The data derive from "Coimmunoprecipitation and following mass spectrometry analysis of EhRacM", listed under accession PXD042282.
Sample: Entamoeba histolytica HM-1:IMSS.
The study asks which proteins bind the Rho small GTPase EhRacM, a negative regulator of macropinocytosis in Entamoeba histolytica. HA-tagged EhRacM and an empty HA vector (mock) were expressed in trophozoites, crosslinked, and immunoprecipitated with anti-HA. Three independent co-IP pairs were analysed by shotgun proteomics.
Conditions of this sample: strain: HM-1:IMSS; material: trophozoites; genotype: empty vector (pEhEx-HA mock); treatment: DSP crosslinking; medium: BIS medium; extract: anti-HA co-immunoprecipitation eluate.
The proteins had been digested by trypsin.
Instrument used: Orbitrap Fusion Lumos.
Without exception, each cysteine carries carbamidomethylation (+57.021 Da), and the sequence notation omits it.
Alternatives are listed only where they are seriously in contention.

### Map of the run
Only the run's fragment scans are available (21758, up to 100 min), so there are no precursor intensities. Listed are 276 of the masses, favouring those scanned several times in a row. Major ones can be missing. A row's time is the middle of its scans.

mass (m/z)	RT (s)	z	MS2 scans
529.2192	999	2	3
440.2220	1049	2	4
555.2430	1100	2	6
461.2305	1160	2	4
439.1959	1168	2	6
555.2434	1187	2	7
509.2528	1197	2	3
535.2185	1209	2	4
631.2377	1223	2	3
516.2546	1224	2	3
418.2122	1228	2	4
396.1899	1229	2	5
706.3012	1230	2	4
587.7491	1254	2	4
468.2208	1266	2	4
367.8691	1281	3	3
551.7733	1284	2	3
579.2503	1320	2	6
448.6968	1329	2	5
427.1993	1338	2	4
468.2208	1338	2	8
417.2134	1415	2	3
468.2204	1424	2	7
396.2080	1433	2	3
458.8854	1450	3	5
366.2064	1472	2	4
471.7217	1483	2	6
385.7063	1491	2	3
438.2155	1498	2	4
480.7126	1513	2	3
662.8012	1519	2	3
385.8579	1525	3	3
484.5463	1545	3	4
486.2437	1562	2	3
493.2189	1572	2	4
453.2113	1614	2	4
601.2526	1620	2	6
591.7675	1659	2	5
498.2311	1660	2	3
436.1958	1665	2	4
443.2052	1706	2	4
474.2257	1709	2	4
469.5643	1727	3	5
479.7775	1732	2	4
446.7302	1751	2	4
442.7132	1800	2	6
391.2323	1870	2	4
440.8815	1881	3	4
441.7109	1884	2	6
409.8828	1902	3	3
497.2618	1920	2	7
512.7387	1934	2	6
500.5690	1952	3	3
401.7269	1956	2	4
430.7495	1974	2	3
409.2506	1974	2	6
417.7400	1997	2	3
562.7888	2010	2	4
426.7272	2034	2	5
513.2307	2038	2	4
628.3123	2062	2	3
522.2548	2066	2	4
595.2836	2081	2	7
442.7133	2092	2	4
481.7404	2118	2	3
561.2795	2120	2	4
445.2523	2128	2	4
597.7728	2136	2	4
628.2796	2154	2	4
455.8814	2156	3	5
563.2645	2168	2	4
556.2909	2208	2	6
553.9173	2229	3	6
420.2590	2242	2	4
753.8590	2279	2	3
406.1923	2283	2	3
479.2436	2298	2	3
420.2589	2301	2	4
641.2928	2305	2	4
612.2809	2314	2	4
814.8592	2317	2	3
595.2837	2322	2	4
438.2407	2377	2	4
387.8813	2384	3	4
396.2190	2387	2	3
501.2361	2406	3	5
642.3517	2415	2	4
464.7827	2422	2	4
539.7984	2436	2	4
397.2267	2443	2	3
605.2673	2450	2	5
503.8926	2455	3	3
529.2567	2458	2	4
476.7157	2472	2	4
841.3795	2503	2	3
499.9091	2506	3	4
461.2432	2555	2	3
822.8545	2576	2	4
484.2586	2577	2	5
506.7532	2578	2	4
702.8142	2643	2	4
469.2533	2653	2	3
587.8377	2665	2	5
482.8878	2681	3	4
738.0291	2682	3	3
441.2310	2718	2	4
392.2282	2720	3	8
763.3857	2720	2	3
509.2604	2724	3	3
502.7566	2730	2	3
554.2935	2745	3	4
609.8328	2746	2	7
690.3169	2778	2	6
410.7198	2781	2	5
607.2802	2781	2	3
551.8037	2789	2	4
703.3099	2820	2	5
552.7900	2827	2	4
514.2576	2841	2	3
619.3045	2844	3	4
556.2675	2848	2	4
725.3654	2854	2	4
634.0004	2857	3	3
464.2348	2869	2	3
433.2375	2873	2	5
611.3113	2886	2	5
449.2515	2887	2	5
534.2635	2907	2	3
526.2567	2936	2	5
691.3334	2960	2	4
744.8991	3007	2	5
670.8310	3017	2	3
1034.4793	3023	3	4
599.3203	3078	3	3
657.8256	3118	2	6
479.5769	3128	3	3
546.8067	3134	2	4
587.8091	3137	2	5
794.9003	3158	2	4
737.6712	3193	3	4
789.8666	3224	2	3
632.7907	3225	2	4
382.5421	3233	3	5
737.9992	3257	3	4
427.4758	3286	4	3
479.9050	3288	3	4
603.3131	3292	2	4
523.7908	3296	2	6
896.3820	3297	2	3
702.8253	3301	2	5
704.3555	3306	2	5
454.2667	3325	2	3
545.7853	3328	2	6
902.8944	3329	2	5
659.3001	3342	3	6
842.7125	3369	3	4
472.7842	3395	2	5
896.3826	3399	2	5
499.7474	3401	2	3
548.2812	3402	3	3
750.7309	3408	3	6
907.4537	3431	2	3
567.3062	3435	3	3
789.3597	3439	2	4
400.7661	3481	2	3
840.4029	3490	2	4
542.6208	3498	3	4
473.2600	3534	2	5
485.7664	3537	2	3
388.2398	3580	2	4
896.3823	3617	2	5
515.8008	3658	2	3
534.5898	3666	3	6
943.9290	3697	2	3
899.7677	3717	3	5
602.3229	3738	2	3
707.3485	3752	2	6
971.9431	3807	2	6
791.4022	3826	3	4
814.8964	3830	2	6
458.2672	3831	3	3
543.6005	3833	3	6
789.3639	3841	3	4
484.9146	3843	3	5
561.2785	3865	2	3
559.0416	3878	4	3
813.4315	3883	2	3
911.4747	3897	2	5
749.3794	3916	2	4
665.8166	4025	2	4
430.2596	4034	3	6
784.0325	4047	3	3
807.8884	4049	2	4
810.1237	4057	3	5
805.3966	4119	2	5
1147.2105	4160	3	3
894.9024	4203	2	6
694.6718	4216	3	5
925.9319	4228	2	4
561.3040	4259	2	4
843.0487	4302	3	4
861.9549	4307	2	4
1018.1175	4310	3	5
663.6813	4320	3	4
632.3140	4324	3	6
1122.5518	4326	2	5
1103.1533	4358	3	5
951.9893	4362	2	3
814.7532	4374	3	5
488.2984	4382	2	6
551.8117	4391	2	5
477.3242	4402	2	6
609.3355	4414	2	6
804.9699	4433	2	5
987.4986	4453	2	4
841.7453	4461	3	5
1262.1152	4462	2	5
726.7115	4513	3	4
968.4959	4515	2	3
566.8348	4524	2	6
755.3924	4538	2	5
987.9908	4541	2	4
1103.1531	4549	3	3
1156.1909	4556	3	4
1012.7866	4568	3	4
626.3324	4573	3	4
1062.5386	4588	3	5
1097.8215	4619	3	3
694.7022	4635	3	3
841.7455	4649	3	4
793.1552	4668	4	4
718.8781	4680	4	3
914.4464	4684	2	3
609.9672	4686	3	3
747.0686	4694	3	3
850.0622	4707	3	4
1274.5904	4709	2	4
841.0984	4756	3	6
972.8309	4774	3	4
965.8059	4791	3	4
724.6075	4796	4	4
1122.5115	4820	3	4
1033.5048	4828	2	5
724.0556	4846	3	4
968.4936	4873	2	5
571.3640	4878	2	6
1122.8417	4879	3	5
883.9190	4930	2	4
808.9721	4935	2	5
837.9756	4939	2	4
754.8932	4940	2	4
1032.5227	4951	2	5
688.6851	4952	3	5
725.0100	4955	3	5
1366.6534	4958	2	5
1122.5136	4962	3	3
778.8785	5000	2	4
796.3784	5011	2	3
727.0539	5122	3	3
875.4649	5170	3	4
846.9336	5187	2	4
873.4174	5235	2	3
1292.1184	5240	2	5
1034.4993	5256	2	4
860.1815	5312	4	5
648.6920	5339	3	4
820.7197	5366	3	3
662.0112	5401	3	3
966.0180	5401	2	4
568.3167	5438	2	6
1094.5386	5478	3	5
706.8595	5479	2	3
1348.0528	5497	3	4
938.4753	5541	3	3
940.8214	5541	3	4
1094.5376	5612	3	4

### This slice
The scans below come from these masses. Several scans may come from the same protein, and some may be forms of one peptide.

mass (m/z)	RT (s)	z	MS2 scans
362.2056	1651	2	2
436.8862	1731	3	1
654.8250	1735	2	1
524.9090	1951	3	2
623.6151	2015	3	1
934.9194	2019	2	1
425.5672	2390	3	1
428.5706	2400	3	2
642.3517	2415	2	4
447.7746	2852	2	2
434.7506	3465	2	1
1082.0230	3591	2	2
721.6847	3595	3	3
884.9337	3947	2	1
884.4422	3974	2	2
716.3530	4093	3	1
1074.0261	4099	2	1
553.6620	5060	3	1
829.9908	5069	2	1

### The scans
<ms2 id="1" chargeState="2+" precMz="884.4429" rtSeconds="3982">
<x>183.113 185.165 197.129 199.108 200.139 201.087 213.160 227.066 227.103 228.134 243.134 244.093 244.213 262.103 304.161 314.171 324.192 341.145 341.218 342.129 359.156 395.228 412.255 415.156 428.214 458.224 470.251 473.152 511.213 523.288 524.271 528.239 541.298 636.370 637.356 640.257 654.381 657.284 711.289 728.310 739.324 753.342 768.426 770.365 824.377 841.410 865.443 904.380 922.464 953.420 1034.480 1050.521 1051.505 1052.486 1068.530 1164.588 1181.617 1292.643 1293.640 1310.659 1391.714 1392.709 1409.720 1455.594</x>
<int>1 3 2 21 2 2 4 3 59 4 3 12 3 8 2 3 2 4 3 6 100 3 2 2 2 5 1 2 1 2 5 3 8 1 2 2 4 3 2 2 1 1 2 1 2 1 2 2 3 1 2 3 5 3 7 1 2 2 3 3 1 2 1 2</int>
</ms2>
Assigned peaks: 185.17 -> VI-CO internal, 197.13 -> VP internal, 199.11 -> PE-CO internal, 200.14 -> a2+, 201.09 -> AE internal, 213.16 -> VI internal, 227.10 -> PE internal, 228.13 -> b2+, 243.13 -> EI internal, 244.09 -> y2-H2O+, 262.10 -> y2+, 314.17 -> IAE internal, 324.19 -> b3-NH3+, 341.15 -> y3-H2O+, 341.22 -> b3+, 342.13 -> y3-NH3+, 359.16 -> y3+, 395.23 -> b4-NH3+, 412.26 -> b4+, 415.16 -> NNGE internal, 428.21 -> AEIN internal, 458.22 -> y4+, 523.29 -> b5-H2O+, 524.27 -> b5-NH3+, 541.30 -> b5+, 636.37 -> b6-H2O+, 637.36 -> b6-NH3+, 654.38 -> b6+, 768.43 -> b7+, 865.44 -> b8-NH3+, 922.46 -> b9-NH3+, 1050.52 -> b10-H2O+, 1051.51 -> b10-NH3+, 1068.53 -> b10+, 1164.59 -> b11-NH3+, 1181.62 -> b11+, 1292.64 -> b12-H2O+, 1293.64 -> b12-NH3+, 1310.66 -> b12+, 1391.71 -> b13-H2O+, 1392.71 -> b13-NH3+, 1409.72 -> b13+
Matches:
  QVIAEINNGEIEVPEN - almost certain, 99%

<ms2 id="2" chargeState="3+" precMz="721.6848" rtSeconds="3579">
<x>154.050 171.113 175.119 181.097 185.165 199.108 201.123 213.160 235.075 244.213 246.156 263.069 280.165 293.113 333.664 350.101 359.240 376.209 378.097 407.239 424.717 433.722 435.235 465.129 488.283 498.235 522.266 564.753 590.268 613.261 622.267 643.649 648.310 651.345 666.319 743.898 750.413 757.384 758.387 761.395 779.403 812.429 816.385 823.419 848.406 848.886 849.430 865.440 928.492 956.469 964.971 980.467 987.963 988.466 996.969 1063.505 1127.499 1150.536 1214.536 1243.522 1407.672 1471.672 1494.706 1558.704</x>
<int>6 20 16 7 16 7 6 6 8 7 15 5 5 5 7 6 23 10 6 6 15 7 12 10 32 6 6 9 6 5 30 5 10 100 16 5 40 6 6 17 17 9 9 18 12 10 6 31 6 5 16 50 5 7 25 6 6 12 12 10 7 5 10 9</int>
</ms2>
Assigned peaks: 171.11 -> b2+, 175.12 -> y1+, 181.10 -> PT-H2O internal, 199.11 -> PT internal, 201.12 -> TV internal, 235.08 -> SM[+15.9949] internal, 246.16 -> y2+, 263.07 -> M[+15.9949]D internal, 293.11 -> YE internal, 350.10 -> SM[+15.9949]D internal, 359.24 -> y3+, 378.10 -> M[+15.9949]DD internal, 435.24 -> PTVH internal, 465.13 -> SM[+15.9949]DD internal, 488.28 -> y4+, 522.27 -> PTVHS internal, 651.35 -> y5+, 750.41 -> y6+, 848.41 -> y7-NH3+, 865.44 -> y7+, 964.97 -> y18-CH4SO++, 980.47 -> y8+, 987.96 -> y18-H2O++, 988.47 -> y18-H2O++ 13C, 996.97 -> y18++, 1063.51 -> y9-CH4SO+, 1127.50 -> y9+, 1150.54 -> y10-CH4SO+, 1214.54 -> y10+, 1407.67 -> y13-CH4SO+, 1471.67 -> y13+, 1494.71 -> y14-CH4SO+, 1558.70 -> y14+
Matches:
  GIPTVHSGSISM[+15.9949]DDVYEIAR - highly likely, 95%

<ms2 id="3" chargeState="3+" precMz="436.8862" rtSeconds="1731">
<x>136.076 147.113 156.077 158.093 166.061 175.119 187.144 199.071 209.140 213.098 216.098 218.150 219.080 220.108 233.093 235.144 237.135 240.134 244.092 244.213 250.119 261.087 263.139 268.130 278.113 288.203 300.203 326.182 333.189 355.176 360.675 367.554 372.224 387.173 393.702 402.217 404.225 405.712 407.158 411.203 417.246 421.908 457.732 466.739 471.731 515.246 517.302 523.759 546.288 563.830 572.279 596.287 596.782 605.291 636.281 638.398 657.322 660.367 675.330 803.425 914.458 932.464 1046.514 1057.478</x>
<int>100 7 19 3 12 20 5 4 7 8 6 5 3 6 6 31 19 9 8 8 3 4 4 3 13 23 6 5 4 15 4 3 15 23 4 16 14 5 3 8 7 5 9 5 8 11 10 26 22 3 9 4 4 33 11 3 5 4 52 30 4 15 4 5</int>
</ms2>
Assigned peaks: 136.08 -> immonium Y, 158.09 -> y1-NH3+, 175.12 -> y1+, 216.10 -> NE-CO internal, 235.14 -> a2+, 244.09 -> NE internal, 250.12 -> YN-CO internal, 263.14 -> b2+, 278.11 -> YN internal, 288.20 -> y2+, 393.70 -> y6-NH3++, 402.22 -> y6++, 407.16 -> YNE internal, 417.25 -> y3+, 457.73 -> y7-H2O++, 466.74 -> y7++, 515.25 -> y8-NH3++, 523.76 -> y8++, 546.29 -> y4+, 596.29 -> y9-H2O++, 596.78 -> y9-NH3++, 605.29 -> y9++, 657.32 -> y5-H2O+, 675.33 -> y5+, 803.43 -> y6+, 914.46 -> y7-H2O+, 932.46 -> y7+, 1046.51 -> y8+
Matches:
  VYNEKEEELR - almost certain, 99%

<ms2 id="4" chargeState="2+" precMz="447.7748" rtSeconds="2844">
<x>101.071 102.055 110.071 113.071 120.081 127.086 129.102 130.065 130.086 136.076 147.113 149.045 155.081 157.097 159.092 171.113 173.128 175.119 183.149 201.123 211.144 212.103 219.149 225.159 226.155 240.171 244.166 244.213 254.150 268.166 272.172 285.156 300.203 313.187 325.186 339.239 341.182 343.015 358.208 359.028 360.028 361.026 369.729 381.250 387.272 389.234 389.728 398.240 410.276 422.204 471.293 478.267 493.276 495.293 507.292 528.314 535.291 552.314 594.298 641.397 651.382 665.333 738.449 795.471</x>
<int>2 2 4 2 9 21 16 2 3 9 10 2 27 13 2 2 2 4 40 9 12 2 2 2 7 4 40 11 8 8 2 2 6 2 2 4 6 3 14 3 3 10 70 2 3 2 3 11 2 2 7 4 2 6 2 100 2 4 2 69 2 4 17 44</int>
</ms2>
Assigned peaks: 127.09 -> GP-CO internal, 129.10 -> a2+, 130.09 -> y1-NH3+, 147.11 -> y1+, 155.08 -> GP internal, 157.10 -> b2+, 171.11 -> LG internal, 183.15 -> PL-CO internal, 211.14 -> PL internal, 212.10 -> NP internal, 226.16 -> a3+, 244.17 -> y2+, 254.15 -> b3+, 268.17 -> GPL internal, 285.16 -> GLN internal, 325.19 -> LNP internal, 341.18 -> y3-NH3+, 358.21 -> y3+, 369.73 -> y7++, 381.25 -> PLGL internal, 389.73 -> y8-NH3++, 398.24 -> y8++, 471.29 -> y4+, 495.29 -> PLGLN internal, 528.31 -> y5+, 641.40 -> y6+, 651.38 -> b7+, 738.45 -> y7+, 795.47 -> y8+
Matches:
  VGPLGLNPK - almost certain, 99%

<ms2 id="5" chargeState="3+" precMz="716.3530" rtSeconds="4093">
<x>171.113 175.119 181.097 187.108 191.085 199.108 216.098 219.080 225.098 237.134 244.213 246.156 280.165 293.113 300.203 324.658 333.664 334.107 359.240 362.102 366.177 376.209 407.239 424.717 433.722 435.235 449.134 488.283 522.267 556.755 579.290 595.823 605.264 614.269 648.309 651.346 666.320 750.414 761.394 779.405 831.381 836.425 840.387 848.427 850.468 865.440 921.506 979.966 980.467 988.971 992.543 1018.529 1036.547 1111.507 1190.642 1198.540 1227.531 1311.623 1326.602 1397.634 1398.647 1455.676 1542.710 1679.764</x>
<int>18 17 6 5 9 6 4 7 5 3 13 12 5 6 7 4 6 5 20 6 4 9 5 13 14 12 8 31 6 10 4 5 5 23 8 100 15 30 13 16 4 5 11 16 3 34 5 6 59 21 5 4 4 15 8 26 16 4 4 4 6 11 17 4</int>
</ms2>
Compared with scan 2, the neutral mass is about 16.00 Da lighter. Recurring here: that scan's y1+, y2+, y3+, y4+, y5+, y6+, y7+ and y8+. Moved by the same mass, divided by the ion's charge: that scan's y9+ to 1111.51, y10+ to 1198.54, y13+ to 1455.68, y14+ to 1542.71, y18++ to 988.97.
Assigned peaks: 171.11 -> b2+, 175.12 -> y1+, 181.10 -> PT-H2O internal, 191.09 -> SM-CO internal, 199.11 -> PT internal, 219.08 -> SM internal, 225.10 -> HS internal, 237.13 -> VH internal, 246.16 -> y2+, 293.11 -> YE internal, 334.11 -> SMD internal, 359.24 -> y3+, 362.10 -> MDD internal, 435.24 -> PTVH internal, 449.13 -> SMDD internal, 488.28 -> y4+, 522.27 -> PTVHS internal, 579.29 -> PTVHSG internal, 651.35 -> y5+, 750.41 -> y6+, 831.38 -> y15-H2O++, 836.43 -> b9+, 840.39 -> y15++, 865.44 -> y7+, 979.97 -> y18-H2O++, 980.47 -> y8+, 988.97 -> y18++, 1018.53 -> b11-H2O+, 1036.55 -> b11+, 1111.51 -> y9+, 1198.54 -> y10+, 1311.62 -> y11+, 1397.63 -> b14+, 1398.65 -> y12+, 1455.68 -> y13+, 1542.71 -> y14+, 1679.76 -> y15+
Matches:
  GIPTVHSGSISMDDVYEIAR - almost certain, 99%

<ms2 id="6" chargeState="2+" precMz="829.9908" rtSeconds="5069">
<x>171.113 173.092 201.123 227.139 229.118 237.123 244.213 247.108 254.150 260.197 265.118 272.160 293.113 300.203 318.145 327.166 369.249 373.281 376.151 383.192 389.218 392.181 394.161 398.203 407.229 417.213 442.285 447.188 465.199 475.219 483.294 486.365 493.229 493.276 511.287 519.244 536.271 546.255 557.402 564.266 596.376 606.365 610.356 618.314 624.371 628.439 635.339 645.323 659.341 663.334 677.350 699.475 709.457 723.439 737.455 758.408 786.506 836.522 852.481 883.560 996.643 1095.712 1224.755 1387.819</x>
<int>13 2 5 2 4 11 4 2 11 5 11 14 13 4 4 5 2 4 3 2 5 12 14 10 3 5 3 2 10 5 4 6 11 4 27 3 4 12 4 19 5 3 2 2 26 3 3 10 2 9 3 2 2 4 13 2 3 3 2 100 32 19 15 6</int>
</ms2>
Assigned peaks: 171.11 -> b2+, 173.09 -> AT internal, 201.12 -> EV-CO internal, 229.12 -> EV internal, 237.12 -> TY-CO internal, 247.11 -> TY-H2O internal, 254.15 -> b3-H2O+, 260.20 -> y2+, 265.12 -> TY internal, 272.16 -> b3+, 293.11 -> YE internal, 327.17 -> PSAA internal, 369.25 -> AALI internal, 373.28 -> y3+, 376.15 -> TYE-H2O internal, 392.18 -> YEV internal, 394.16 -> TYE internal, 398.20 -> PSAAA internal, 417.21 -> b4-H2O+, 442.29 -> y9++, 465.20 -> ATYE internal, 486.37 -> y4+, 493.23 -> TYEV internal, 511.29 -> PSAAAL internal, 536.27 -> a5+, 546.26 -> b5-H2O+, 557.40 -> y5+, 564.27 -> b5+, 628.44 -> y6+, 635.34 -> a6+, 645.32 -> b6-H2O+, 663.33 -> b6+, 699.48 -> y7+, 758.41 -> b7-H2O+, 786.51 -> y8+, 883.56 -> y9+, 996.64 -> y10+, 1095.71 -> y11+, 1224.76 -> y12+, 1387.82 -> y13+
Matches:
  VATYEVIPSAAALILK - almost certain, 99%

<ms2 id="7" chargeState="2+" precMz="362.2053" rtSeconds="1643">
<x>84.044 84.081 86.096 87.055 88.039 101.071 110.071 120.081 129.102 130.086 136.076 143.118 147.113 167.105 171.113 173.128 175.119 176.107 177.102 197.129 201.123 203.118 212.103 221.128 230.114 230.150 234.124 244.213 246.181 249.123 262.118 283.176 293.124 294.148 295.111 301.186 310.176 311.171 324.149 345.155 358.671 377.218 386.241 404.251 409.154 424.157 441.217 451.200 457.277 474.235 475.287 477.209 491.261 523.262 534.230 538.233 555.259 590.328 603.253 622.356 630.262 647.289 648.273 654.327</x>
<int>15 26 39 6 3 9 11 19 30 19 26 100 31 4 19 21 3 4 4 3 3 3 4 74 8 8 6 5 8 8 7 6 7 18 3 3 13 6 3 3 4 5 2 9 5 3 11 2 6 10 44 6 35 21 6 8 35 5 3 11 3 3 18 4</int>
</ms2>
Assigned peaks: 84.08 -> immonium K-NH3, 120.08 -> immonium F, 129.10 -> y1-H2O+, 130.09 -> y1-NH3+, 147.11 -> y1+, 212.10 -> AGT-H2O internal, 221.13 -> a2+, 230.11 -> AGT internal, 246.18 -> y2+, 249.12 -> b2+, 386.24 -> y4-H2O+, 404.25 -> y4+, 457.28 -> y5-H2O+, 475.29 -> y5+, 622.36 -> y6+
Matches:
  TFAGTVK - almost certain, 99%

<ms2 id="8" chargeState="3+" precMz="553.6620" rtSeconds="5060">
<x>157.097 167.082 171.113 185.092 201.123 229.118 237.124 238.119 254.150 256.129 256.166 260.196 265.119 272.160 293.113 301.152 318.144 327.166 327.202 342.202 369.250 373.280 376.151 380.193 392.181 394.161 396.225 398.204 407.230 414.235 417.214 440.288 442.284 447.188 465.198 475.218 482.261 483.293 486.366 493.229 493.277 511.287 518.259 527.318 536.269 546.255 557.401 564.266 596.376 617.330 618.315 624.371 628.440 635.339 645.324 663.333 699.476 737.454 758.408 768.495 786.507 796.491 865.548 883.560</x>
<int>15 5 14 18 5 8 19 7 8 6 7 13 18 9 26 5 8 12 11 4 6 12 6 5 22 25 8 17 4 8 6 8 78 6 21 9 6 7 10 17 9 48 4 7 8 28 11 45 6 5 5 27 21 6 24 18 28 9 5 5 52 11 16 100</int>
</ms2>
The same neutral mass as scan 6, in a different charge state and at about the same time. The peaks in common include that scan's y3+, y4+, y5+, y6+, y7+, y8+, y9+ and y9++.
Assigned peaks: 157.10 -> PS-CO internal, 167.08 -> PS-H2O internal, 171.11 -> b2+, 185.09 -> PS internal, 201.12 -> EV-CO internal, 229.12 -> EV internal, 237.12 -> TY-CO internal, 238.12 -> PSA-H2O internal, 254.15 -> b3-H2O+, 256.13 -> PSA internal, 256.17 -> AAL internal, 260.20 -> y2+, 265.12 -> TY internal, 272.16 -> b3+, 293.11 -> YE internal, 301.15 -> SAAA internal, 327.17 -> PSAA internal, 327.20 -> AAAL internal, 342.20 -> EVI internal, 369.25 -> AALI internal, 373.28 -> y3+, 376.15 -> TYE-H2O internal, 392.18 -> YEV internal, 394.16 -> TYE internal, 398.20 -> PSAAA internal, 417.21 -> b4-H2O+, 442.28 -> y9++, 465.20 -> ATYE internal, 486.37 -> y4+, 493.23 -> TYEV internal, 511.29 -> PSAAAL internal, 536.27 -> a5+, 546.26 -> b5-H2O+, 557.40 -> y5+, 564.27 -> b5+, 628.44 -> y6+, 635.34 -> a6+, 645.32 -> b6-H2O+, 663.33 -> b6+, 699.48 -> y7+, 758.41 -> b7-H2O+, 768.50 -> y8-H2O+, 786.51 -> y8+, 865.55 -> y9-H2O+, 883.56 -> y9+
Matches:
  VATYEVIPSAAALILK - almost certain, 99%

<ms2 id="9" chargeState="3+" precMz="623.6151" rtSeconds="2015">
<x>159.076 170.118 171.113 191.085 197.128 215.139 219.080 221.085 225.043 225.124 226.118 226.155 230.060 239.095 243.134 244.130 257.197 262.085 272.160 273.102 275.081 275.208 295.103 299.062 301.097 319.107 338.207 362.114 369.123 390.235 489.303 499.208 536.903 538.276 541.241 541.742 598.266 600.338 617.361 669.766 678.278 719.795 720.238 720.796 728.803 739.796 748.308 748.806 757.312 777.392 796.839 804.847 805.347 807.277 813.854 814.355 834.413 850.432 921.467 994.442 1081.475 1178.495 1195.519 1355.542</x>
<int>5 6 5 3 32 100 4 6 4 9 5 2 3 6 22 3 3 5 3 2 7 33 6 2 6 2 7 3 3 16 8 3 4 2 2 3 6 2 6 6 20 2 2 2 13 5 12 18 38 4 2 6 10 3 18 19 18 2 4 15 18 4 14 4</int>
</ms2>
Assigned peaks: 159.08 -> GT internal, 171.11 -> LG internal, 215.14 -> a2+, 225.12 -> b2-H2O+, 243.13 -> b2+, 244.13 -> DK internal, 257.20 -> y2-H2O+, 262.09 -> TC internal, 272.16 -> LGT internal, 275.08 -> CN internal, 275.21 -> y2+, 301.10 -> GTC-H2O internal, 319.11 -> GTC internal, 338.21 -> b3-H2O+, 362.11 -> CNS internal, 390.24 -> y3+, 489.30 -> y4+, 541.24 -> y9++, 541.74 -> y9++ 13C, 598.27 -> y10++, 600.34 -> y5-NH3+, 617.36 -> y5+, 669.77 -> y11-NH3++, 678.28 -> y11++, 719.80 -> y12-H2O++, 728.80 -> y12++, 748.31 -> y13-H2O++, 748.81 -> y13-NH3++, 757.31 -> y13++, 777.39 -> y6+, 804.85 -> y14-H2O++, 805.35 -> y14-NH3++, 813.85 -> y14++, 814.36 -> y14++ 13C, 834.41 -> y7+, 994.44 -> y8+, 1081.48 -> y9+, 1178.50 -> y10-NH3+, 1195.52 -> y10+, 1355.54 -> y11+
Matches:
  EILGTCNSCGCQVDKK - almost certain, 99%

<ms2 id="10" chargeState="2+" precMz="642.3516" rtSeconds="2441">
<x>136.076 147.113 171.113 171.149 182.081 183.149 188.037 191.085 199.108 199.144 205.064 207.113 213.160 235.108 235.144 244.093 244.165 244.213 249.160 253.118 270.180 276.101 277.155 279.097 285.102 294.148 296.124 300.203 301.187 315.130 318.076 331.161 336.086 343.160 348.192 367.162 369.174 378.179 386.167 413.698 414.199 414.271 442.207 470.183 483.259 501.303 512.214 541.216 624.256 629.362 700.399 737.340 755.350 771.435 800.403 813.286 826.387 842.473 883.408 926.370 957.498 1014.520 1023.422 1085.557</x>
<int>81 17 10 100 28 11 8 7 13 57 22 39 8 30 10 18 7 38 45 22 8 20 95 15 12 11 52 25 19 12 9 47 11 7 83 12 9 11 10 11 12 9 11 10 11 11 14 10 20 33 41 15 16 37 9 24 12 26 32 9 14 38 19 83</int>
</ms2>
Assigned peaks: 147.11 -> y1+, 171.15 -> a2+, 199.14 -> b2+, 244.09 -> AGD internal, 244.17 -> y2+, 270.18 -> b3+, 301.19 -> y3+, 315.13 -> AGDA internal, 343.16 -> VAGD internal, 414.27 -> y4+, 501.30 -> y5+, 629.36 -> y7+, 700.40 -> y8+, 771.44 -> y9+, 842.47 -> y10+, 957.50 -> y11+, 1014.52 -> y12+, 1085.56 -> y13+
Matches:
  VVAGDAAAGASLGPK - almost certain, 99%

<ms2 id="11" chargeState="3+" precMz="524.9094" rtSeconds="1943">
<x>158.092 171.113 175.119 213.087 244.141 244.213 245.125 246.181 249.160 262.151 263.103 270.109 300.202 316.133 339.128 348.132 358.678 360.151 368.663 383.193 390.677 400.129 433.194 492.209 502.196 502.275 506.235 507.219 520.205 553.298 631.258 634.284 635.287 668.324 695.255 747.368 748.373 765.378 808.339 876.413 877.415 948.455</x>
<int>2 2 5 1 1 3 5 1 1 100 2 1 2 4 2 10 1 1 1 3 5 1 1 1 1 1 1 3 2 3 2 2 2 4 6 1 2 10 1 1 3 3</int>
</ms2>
Assigned peaks: 246.18 -> y2+, 270.11 -> PDG internal, 339.13 -> b6-H2O++, 348.13 -> b6++, 383.19 -> y7++, 400.13 -> HM[+15.9949]D internal, 433.19 -> b4+, 520.21 -> PDGSY internal, 553.30 -> y5+, 631.26 -> b6-CH4SO+, 668.32 -> y6+, 695.26 -> b6+, 747.37 -> y7-H2O+, 765.38 -> y7+, 808.34 -> b7+
Matches:
  TGHHM[+15.9949]DIPDGSYVK - highly likely, 90%

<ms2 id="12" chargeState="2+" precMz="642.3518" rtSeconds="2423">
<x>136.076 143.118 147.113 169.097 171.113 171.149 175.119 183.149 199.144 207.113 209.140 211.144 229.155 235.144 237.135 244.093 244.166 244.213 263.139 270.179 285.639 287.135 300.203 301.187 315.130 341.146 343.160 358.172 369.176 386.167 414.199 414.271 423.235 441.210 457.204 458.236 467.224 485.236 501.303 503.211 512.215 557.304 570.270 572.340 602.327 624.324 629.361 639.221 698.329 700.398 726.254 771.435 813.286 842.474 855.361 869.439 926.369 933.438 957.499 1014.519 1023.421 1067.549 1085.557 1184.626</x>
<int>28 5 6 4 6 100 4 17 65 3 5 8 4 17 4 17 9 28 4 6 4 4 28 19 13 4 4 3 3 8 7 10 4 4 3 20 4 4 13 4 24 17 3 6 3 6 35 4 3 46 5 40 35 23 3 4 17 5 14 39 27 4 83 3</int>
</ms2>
The same precursor as scan 10 and at about the same time. Recurring here: that scan's y5+, y7+, y8+, y9+, y10+, y11+, y12+ and y13+.
Assigned peaks: 143.12 -> VA-CO internal, 147.11 -> y1+, 171.11 -> VA internal, 171.15 -> a2+, 199.14 -> b2+, 244.09 -> AGD internal, 244.17 -> y2+, 270.18 -> b3+, 287.14 -> AGAS internal, 301.19 -> y3+, 315.13 -> AGDA internal, 343.16 -> VAGD internal, 414.27 -> y4+, 501.30 -> y5+, 572.34 -> y6+, 629.36 -> y7+, 700.40 -> y8+, 771.44 -> y9+, 842.47 -> y10+, 957.50 -> y11+, 1014.52 -> y12+, 1067.55 -> y13-H2O+, 1085.56 -> y13+, 1184.63 -> y14+
Matches:
  VVAGDAAAGASLGPK - almost certain, 99%

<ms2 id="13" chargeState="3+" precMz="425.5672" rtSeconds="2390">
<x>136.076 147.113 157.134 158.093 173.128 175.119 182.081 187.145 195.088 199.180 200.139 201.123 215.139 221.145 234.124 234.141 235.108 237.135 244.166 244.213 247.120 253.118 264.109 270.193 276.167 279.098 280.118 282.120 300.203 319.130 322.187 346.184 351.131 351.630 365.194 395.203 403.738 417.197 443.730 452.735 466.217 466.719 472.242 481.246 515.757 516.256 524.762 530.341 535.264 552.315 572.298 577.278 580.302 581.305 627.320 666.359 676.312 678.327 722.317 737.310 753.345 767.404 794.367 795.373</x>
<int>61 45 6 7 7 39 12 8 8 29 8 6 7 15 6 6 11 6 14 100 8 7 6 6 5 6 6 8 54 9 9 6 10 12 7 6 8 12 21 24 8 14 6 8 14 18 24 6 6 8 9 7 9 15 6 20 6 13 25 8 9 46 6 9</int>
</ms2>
Assigned peaks: 136.08 -> immonium Y, 158.09 -> y1-NH3+, 175.12 -> y1+, 199.18 -> a2+, 264.11 -> SGH-H2O internal, 276.17 -> y2+, 282.12 -> SGH internal, 395.20 -> LSGH internal, 452.74 -> y7++, 472.24 -> y8-H2O++, 481.25 -> y8++, 515.76 -> y9-H2O++, 516.26 -> y9-H2O++ 13C, 524.76 -> y9++, 552.32 -> y4+, 572.30 -> y10-H2O++, 581.31 -> y10++, 666.36 -> y5+, 767.40 -> y6+
Matches:
  ILSGHTNYLTR - almost certain, 99%

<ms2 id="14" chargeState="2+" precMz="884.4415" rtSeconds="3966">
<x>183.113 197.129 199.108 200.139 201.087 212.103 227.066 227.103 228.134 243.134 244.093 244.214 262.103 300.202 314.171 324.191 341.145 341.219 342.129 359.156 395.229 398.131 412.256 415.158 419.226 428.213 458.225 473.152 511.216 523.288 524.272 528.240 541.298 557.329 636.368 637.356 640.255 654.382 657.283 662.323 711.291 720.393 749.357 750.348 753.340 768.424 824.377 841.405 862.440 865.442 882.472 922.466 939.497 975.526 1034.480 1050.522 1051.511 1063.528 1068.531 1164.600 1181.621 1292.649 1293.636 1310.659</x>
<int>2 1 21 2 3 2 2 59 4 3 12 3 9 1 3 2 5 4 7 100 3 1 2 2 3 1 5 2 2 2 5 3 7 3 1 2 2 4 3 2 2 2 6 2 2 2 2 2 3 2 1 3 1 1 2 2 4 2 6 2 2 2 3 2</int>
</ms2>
Same precursor as scan 1 and at about the same time. The peaks in common include scan 1's b6+, b7+, b10+, b11+, b12+, y2+, y3+ and y4+.
Assigned peaks: 197.13 -> VP internal, 199.11 -> PE-CO internal, 200.14 -> a2+, 201.09 -> AE internal, 227.10 -> PE internal, 228.13 -> b2+, 243.13 -> EI internal, 244.09 -> y2-H2O+, 262.10 -> y2+, 314.17 -> IAE internal, 324.19 -> b3-NH3+, 341.15 -> y3-H2O+, 341.22 -> b3+, 342.13 -> y3-NH3+, 359.16 -> y3+, 395.23 -> b4-NH3+, 412.26 -> b4+, 415.16 -> NNGE internal, 428.21 -> AEIN internal, 458.23 -> y4+, 523.29 -> b5-H2O+, 524.27 -> b5-NH3+, 541.30 -> b5+, 636.37 -> b6-H2O+, 637.36 -> b6-NH3+, 654.38 -> b6+, 768.42 -> b7+, 865.44 -> b8-NH3+, 882.47 -> b8+, 922.47 -> b9-NH3+, 939.50 -> b9+, 1050.52 -> b10-H2O+, 1051.51 -> b10-NH3+, 1068.53 -> b10+, 1164.60 -> b11-NH3+, 1181.62 -> b11+, 1292.65 -> b12-H2O+, 1293.64 -> b12-NH3+, 1310.66 -> b12+
Matches:
  QVIAEINNGEIEVPEN - almost certain, 99%

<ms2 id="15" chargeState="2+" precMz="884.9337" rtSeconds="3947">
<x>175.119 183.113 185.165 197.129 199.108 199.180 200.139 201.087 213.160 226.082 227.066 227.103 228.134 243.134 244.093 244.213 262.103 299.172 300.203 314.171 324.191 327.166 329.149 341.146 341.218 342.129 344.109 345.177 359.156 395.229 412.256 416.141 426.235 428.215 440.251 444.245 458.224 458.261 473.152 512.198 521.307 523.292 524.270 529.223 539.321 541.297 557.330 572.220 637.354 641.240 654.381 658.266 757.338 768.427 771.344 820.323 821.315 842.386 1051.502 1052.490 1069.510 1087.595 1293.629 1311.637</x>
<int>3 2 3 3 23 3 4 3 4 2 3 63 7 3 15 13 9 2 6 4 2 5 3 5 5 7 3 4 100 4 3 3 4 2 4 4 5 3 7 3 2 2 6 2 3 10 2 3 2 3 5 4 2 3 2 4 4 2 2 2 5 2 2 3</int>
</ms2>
Compared with scan 1, the neutral mass is about 0.98 Da heavier. Shared peaks include that scan's b3+, b4+, b5+, b6+, b7+, y2+, y3+ and y4+. Moved by the same mass: scan 1's b10+ to 1069.51, b12+ to 1311.64.
Assigned peaks: 185.17 -> VI-CO internal, 197.13 -> VP internal, 199.11 -> PE-CO internal, 200.14 -> a2+, 201.09 -> AE internal, 213.16 -> VI internal, 227.10 -> PE internal, 228.13 -> b2+, 243.13 -> EI internal, 244.09 -> y2-H2O+, 262.10 -> y2+, 314.17 -> IAE internal, 324.19 -> b3-NH3+, 341.15 -> y3-H2O+, 341.22 -> b3+, 342.13 -> y3-NH3+, 359.16 -> y3+, 395.23 -> b4-NH3+, 412.26 -> b4+, 416.14 -> NN[+0.9840]GE internal, 428.22 -> AEIN internal, 458.22 -> y4+, 523.29 -> b5-H2O+, 524.27 -> b5-NH3+, 541.30 -> b5+, 637.35 -> b6-NH3+, 654.38 -> b6+, 768.43 -> b7+, 1051.50 -> b10-H2O+, 1052.49 -> b10-NH3+, 1069.51 -> b10+, 1293.63 -> b12-H2O+, 1311.64 -> b12+
Matches:
  QVIAEINN[+0.9840]GEIEVPEN - highly likely, 95%

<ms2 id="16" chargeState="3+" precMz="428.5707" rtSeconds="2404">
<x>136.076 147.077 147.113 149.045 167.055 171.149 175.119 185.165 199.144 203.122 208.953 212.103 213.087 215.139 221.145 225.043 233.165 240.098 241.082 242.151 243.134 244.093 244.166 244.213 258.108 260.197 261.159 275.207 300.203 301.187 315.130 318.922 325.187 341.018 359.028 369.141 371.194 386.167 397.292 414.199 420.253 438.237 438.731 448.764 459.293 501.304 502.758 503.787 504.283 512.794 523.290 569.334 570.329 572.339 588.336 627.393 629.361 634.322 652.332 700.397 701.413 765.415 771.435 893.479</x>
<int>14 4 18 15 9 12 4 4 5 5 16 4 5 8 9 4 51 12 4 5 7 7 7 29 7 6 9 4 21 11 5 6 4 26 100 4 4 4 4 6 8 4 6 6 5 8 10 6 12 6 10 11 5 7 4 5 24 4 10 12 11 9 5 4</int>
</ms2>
The same neutral mass as scan 12, in a different charge state and at about the same time. Recurring here: scan 12's y1+, y2+, y3+, y5+, y6+, y7+, y8+ and y9+.
Assigned peaks: 147.11 -> y1+, 171.15 -> a2+, 199.14 -> b2+, 242.15 -> y5-H2O++, 244.17 -> y2+, 301.19 -> y3+, 501.30 -> y5+, 572.34 -> y6+, 629.36 -> y7+, 700.40 -> y8+, 771.44 -> y9+
Matches:
  VVAGDAAAGASLGPK - almost certain, 99%

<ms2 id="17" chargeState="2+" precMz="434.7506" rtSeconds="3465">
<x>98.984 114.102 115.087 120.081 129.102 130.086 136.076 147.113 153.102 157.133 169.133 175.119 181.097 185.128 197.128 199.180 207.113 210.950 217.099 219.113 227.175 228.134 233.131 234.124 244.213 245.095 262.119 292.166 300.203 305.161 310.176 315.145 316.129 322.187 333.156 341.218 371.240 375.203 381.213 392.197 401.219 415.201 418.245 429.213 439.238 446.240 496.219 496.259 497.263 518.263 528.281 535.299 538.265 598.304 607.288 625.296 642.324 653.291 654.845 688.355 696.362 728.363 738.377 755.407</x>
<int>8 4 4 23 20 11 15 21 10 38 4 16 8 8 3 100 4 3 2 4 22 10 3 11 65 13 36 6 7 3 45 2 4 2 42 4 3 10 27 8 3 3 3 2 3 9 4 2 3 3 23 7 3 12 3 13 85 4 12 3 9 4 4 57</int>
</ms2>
Assigned peaks: 120.08 -> immonium F, 129.10 -> y1-H2O+, 130.09 -> y1-NH3+, 136.08 -> immonium Y, 147.11 -> y1+, 199.18 -> a2+, 219.11 -> FA internal, 227.18 -> b2+, 228.13 -> LN internal, 234.12 -> NF-CO internal, 262.12 -> NF internal, 292.17 -> y2-H2O+, 310.18 -> y2+, 333.16 -> NFA internal, 341.22 -> b3+, 375.20 -> LNF internal, 381.21 -> y3+, 446.24 -> LNFA internal, 496.22 -> NFAY internal, 528.28 -> y4+, 625.30 -> y5-NH3+, 642.32 -> y5+, 738.38 -> y6-NH3+, 755.41 -> y6+
Matches:
  LLNFAYK - almost certain, 99%

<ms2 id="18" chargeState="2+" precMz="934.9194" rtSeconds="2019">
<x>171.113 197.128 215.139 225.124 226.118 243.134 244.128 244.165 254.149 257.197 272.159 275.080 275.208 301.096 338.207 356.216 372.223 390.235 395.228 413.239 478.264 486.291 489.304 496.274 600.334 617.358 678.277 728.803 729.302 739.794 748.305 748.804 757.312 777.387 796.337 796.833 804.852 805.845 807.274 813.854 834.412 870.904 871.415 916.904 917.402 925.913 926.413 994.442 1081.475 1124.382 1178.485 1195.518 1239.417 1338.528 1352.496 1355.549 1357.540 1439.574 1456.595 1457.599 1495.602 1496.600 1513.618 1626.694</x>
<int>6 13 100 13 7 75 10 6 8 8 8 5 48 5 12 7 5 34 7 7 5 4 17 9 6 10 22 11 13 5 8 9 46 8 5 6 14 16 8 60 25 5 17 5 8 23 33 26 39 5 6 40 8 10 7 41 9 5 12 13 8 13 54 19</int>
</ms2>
Same neutral mass as scan 9, at another charge and at about the same time. Recurring here: that scan's y8+, y9+, y10+, y11+, y11++, y12++, y13++ and y14++.
Assigned peaks: 171.11 -> LG internal, 215.14 -> a2+, 225.12 -> b2-H2O+, 243.13 -> b2+, 244.13 -> DK internal, 254.15 -> LGT-H2O internal, 257.20 -> y2-H2O+, 272.16 -> LGT internal, 275.08 -> CN internal, 275.21 -> y2+, 338.21 -> b3-H2O+, 356.22 -> b3+, 372.22 -> y3-H2O+, 390.24 -> y3+, 395.23 -> b4-H2O+, 413.24 -> b4+, 489.30 -> y4+, 496.27 -> b5-H2O+, 600.33 -> y5-NH3+, 617.36 -> y5+, 678.28 -> y11++, 728.80 -> y12++, 729.30 -> y12++ 13C, 748.31 -> y13-H2O++, 748.80 -> y13-NH3++, 757.31 -> y13++, 777.39 -> y6+, 804.85 -> y14-H2O++, 813.85 -> y14++, 834.41 -> y7+, 925.91 -> prec-H2O++, 926.41 -> prec-H2O++ 13C, 994.44 -> y8+, 1081.48 -> y9+, 1178.49 -> y10-NH3+, 1195.52 -> y10+, 1338.53 -> y11-NH3+, 1355.55 -> y11+, 1439.57 -> y12-NH3+, 1456.60 -> y12+, 1457.60 -> y12+ 13C, 1495.60 -> y13-H2O+, 1496.60 -> y13-NH3+, 1513.62 -> y13+, 1626.69 -> y14+
Matches:
  EILGTCNSCGCQVDKK - almost certain, 99%

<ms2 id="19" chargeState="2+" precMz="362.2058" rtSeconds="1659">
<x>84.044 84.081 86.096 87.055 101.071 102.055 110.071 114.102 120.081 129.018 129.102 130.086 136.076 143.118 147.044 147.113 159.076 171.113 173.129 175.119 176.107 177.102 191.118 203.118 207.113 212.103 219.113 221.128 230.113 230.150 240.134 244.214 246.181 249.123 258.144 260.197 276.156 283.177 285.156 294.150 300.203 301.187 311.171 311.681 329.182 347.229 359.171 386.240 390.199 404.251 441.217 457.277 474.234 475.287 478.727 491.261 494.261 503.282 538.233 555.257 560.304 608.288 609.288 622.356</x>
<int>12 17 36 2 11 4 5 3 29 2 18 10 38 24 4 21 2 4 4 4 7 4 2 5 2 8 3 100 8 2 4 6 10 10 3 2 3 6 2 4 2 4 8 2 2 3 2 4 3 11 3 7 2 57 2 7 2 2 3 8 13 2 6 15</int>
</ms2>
Same precursor as scan 7 and at about the same time. Shared peaks include scan 7's b2+, y1+, y2+, y4+, y5+ and y6+.
Assigned peaks: 84.08 -> immonium K-NH3, 120.08 -> immonium F, 129.10 -> y1-H2O+, 130.09 -> y1-NH3+, 147.11 -> y1+, 159.08 -> GT internal, 191.12 -> FA-CO internal, 212.10 -> AGT-H2O internal, 219.11 -> FA internal, 221.13 -> a2+, 230.11 -> AGT internal, 240.13 -> GTV-H2O internal, 246.18 -> y2+, 249.12 -> b2+, 258.14 -> GTV internal, 311.68 -> y6++, 329.18 -> AGTV internal, 347.23 -> y3+, 359.17 -> b4-H2O+, 386.24 -> y4-H2O+, 404.25 -> y4+, 457.28 -> y5-H2O+, 475.29 -> y5+, 622.36 -> y6+
Matches:
  TFAGTVK - almost certain, 99%

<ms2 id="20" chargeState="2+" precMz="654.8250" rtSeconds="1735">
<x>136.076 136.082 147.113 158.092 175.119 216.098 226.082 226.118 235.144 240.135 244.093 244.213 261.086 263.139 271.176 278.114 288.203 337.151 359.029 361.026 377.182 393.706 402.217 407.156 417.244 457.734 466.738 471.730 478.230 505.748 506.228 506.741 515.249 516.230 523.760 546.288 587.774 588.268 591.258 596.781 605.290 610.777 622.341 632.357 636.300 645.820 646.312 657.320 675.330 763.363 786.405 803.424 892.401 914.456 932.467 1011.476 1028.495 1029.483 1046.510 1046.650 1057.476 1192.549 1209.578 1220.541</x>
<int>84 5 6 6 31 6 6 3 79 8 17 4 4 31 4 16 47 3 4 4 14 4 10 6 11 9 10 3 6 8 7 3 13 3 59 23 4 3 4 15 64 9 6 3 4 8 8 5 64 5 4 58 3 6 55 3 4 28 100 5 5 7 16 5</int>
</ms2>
The same neutral mass as scan 3, in a different charge state and at about the same time. The peaks in common include that scan's y5+, y6+, y6++, y7+, y7++, y8+, y8++ and y9++.
Assigned peaks: 136.08 -> immonium Y, 158.09 -> y1-NH3+, 175.12 -> y1+, 216.10 -> NE-CO internal, 226.08 -> NE-H2O internal, 235.14 -> a2+, 244.09 -> NE internal, 263.14 -> b2+, 271.18 -> y2-NH3+, 278.11 -> YN internal, 288.20 -> y2+, 377.18 -> b3+, 393.71 -> y6-NH3++, 402.22 -> y6++, 407.16 -> YNE internal, 417.24 -> y3+, 457.73 -> y7-H2O++, 466.74 -> y7++, 478.23 -> a4+, 506.23 -> b4+, 515.25 -> y8-NH3++, 516.23 -> EKEE internal, 523.76 -> y8++, 546.29 -> y4+, 596.78 -> y9-NH3++, 605.29 -> y9++, 645.82 -> prec-H2O++, 646.31 -> prec-NH3++, 657.32 -> y5-H2O+, 675.33 -> y5+, 763.36 -> b6+, 786.41 -> y6-NH3+, 803.42 -> y6+, 892.40 -> b7+, 914.46 -> y7-H2O+, 932.47 -> y7+, 1028.50 -> y8-H2O+, 1029.48 -> y8-NH3+, 1046.51 -> y8+, 1192.55 -> y9-NH3+, 1209.58 -> y9+
Matches:
  VYNEKEEELR - almost certain, 99%

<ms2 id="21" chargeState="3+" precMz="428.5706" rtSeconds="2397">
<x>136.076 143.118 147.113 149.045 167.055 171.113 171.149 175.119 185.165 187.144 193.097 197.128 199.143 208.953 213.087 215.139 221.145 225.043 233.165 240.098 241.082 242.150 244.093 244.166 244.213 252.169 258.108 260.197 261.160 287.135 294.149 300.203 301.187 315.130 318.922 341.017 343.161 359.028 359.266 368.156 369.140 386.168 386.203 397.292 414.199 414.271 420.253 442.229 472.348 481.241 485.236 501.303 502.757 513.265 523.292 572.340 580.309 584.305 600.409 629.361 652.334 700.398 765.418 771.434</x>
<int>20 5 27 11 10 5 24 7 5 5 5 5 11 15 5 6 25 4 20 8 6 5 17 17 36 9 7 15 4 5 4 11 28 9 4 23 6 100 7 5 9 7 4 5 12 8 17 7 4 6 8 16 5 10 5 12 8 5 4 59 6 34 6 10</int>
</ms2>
Same precursor as scan 16 and at about the same time. The peaks in common include that scan's y1+, y2+, y3+, y5+, y6+, y7+, y8+ and y9+.
Assigned peaks: 147.11 -> y1+, 171.15 -> a2+, 199.14 -> b2+, 242.15 -> y5-H2O++, 244.09 -> AGD internal, 244.17 -> y2+, 252.17 -> b3-H2O+, 258.11 -> DAA internal, 287.14 -> AGAS internal, 301.19 -> y3+, 315.13 -> AGDA internal, 343.16 -> VAGD internal, 414.27 -> y4+, 442.23 -> b5+, 501.30 -> y5+, 513.27 -> b6+, 572.34 -> y6+, 584.31 -> b7+, 629.36 -> y7+, 700.40 -> y8+, 771.43 -> y9+
Matches:
  VVAGDAAAGASLGPK - almost certain, 99%

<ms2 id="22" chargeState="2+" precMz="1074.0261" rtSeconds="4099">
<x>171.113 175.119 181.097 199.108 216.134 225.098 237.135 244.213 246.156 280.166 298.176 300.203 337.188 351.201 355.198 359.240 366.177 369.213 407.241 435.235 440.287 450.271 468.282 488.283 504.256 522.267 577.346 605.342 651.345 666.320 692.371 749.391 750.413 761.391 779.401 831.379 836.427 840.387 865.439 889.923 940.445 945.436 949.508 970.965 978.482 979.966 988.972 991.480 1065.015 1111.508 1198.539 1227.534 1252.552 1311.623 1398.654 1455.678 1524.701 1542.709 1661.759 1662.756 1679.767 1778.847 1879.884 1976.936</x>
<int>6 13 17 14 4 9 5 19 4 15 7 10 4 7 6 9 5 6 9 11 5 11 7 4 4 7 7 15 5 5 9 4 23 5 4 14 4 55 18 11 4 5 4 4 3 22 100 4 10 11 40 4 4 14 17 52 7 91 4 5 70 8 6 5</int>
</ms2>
The same neutral mass as scan 5, in a different charge state and at about the same time. The peaks in common include scan 5's y10+, y11+, y12+, y13+, y14+, y15+, y15++ and y18++.
Assigned peaks: 171.11 -> b2+, 175.12 -> y1+, 181.10 -> PT-H2O internal, 199.11 -> PT internal, 225.10 -> HS internal, 237.14 -> VH internal, 246.16 -> y2+, 280.17 -> PTV-H2O internal, 298.18 -> PTV internal, 351.20 -> b4-H2O+, 359.24 -> y3+, 369.21 -> b4+, 435.24 -> PTVH internal, 440.29 -> a5+, 450.27 -> b5-H2O+, 468.28 -> b5+, 488.28 -> y4+, 522.27 -> PTVHS internal, 577.35 -> a6+, 605.34 -> b6+, 651.35 -> y5+, 692.37 -> b7+, 749.39 -> b8+, 750.41 -> y6+, 831.38 -> y15-H2O++, 836.43 -> b9+, 840.39 -> y15++, 865.44 -> y7+, 889.92 -> y16++, 940.45 -> y17++, 949.51 -> b10+, 979.97 -> y18-H2O++, 988.97 -> y18++, 1065.02 -> prec-H2O++, 1111.51 -> y9+, 1198.54 -> y10+, 1311.62 -> y11+, 1398.65 -> y12+, 1455.68 -> y13+, 1524.70 -> y14-H2O+, 1542.71 -> y14+, 1661.76 -> y15-H2O+, 1662.76 -> y15-H2O+ 13C, 1679.77 -> y15+, 1778.85 -> y16+, 1879.88 -> y17+, 1976.94 -> y18+
Matches:
  GIPTVHSGSISMDDVYEIAR - almost certain, 99%

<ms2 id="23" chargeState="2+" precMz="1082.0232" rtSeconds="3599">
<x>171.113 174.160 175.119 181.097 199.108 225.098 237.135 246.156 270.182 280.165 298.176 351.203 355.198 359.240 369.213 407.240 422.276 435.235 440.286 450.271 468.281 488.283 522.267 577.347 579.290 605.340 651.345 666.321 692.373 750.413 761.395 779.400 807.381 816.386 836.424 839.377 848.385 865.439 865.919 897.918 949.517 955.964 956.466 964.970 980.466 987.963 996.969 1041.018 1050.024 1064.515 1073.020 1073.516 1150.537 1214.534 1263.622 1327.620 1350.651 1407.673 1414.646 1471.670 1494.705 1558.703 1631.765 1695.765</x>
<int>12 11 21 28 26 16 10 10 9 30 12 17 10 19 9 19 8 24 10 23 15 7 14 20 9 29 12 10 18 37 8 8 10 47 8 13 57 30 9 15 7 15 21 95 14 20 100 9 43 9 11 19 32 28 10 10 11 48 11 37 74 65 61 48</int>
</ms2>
Same neutral mass as scan 2, at another charge and at about the same time. Shared peaks include that scan's y5+, y6+, y7+, y8+, y10+, y13+, y14+ and y18++.
Assigned peaks: 171.11 -> b2+, 175.12 -> y1+, 181.10 -> PT-H2O internal, 199.11 -> PT internal, 225.10 -> HS internal, 237.14 -> VH internal, 246.16 -> y2+, 280.17 -> PTV-H2O internal, 298.18 -> PTV internal, 351.20 -> b4-H2O+, 359.24 -> y3+, 369.21 -> b4+, 435.24 -> PTVH internal, 440.29 -> a5+, 450.27 -> b5-H2O+, 468.28 -> b5+, 488.28 -> y4+, 522.27 -> PTVHS internal, 577.35 -> a6+, 579.29 -> PTVHSG internal, 605.34 -> b6+, 651.35 -> y5+, 692.37 -> b7+, 750.41 -> y6+, 816.39 -> y15-CH4SO++, 836.42 -> b9+, 839.38 -> y15-H2O++, 848.39 -> y15++, 865.44 -> y7+, 865.92 -> y16-CH4SO++, 897.92 -> y16++, 949.52 -> b10+, 964.97 -> y18-CH4SO++, 980.47 -> y8+, 987.96 -> y18-H2O++, 996.97 -> y18++, 1050.02 -> prec-CH4SO++, 1073.02 -> prec-H2O++, 1073.52 -> prec-NH3++, 1150.54 -> y10-CH4SO+, 1214.53 -> y10+, 1263.62 -> y11-CH4SO+, 1327.62 -> y11+, 1350.65 -> y12-CH4SO+, 1407.67 -> y13-CH4SO+, 1414.65 -> y12+, 1471.67 -> y13+, 1494.71 -> y14-CH4SO+, 1558.70 -> y14+, 1631.77 -> y15-CH4SO+, 1695.77 -> y15+
Matches:
  GIPTVHSGSISM[+15.9949]DDVYEIAR - almost certain, 99%

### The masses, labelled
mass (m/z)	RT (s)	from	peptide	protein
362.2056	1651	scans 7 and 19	TFAGTVK	60S ribosomal protein L12, putative (C4M1E1)
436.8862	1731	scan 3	VYNEKEEELR	Nucleoplasmin-like domain-containing protein (C4LUR2)
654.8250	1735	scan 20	VYNEKEEELR	Nucleoplasmin-like domain-containing protein (C4LUR2)
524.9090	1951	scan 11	TGHHM[+15.9949]DIPDGSYVK	Nucleoplasmin-like domain-containing protein (C4LUR2)
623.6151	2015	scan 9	EILGTCNSCGCQVDKK	60S ribosomal protein L12, putative (C4M1E1)
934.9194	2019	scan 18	EILGTCNSCGCQVDKK	60S ribosomal protein L12, putative (C4M1E1)
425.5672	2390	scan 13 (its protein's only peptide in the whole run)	ILSGHTNYLTR	WD domain containing protein (C4LYL8) (rests on one peptide)
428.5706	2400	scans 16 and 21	VVAGDAAAGASLGPK	60S ribosomal protein L12, putative (C4M1E1)
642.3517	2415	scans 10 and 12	VVAGDAAAGASLGPK	60S ribosomal protein L12, putative (C4M1E1)
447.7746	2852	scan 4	VGPLGLNPK	60S ribosomal protein L12, putative (C4M1E1)
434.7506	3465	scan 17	LLNFAYK	Nucleoplasmin-like domain-containing protein (C4LUR2)
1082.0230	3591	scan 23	GIPTVHSGSISM[+15.9949]DDVYEIAR	60S ribosomal protein L12, putative (C4M1E1)
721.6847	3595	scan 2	GIPTVHSGSISM[+15.9949]DDVYEIAR	60S ribosomal protein L12, putative (C4M1E1)
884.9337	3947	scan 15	QVIAEINN[+0.9840]GEIEVPEN	60S ribosomal protein L12, putative (C4M1E1)
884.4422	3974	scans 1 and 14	QVIAEINNGEIEVPEN	60S ribosomal protein L12, putative (C4M1E1)
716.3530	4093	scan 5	GIPTVHSGSISMDDVYEIAR	60S ribosomal protein L12, putative (C4M1E1)
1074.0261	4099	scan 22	GIPTVHSGSISMDDVYEIAR	60S ribosomal protein L12, putative (C4M1E1)
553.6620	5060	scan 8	VATYEVIPSAAALILK	60S ribosomal protein L12, putative (C4M1E1)
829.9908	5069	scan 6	VATYEVIPSAAALILK	60S ribosomal protein L12, putative (C4M1E1)

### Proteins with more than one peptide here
- Scans 1, 2, 4, 5, 6, 7, 8, 9, 10, 12, 14, 15, 16, 18, 19, 21, 22 and 23: 7 peptides of 60S ribosomal protein L12, putative (EHI_030710, C4M1E1). These scans cover residues 17-40, 68-83, 97-116, 126-148 and 152-167 of its 167 residues.
- Scans 3, 11, 17 and 20: 3 peptides of Nucleoplasmin-like domain-containing protein (EHI_178460, C4LUR2). These scans cover residues 9-29 and 40-49 of its 191 residues.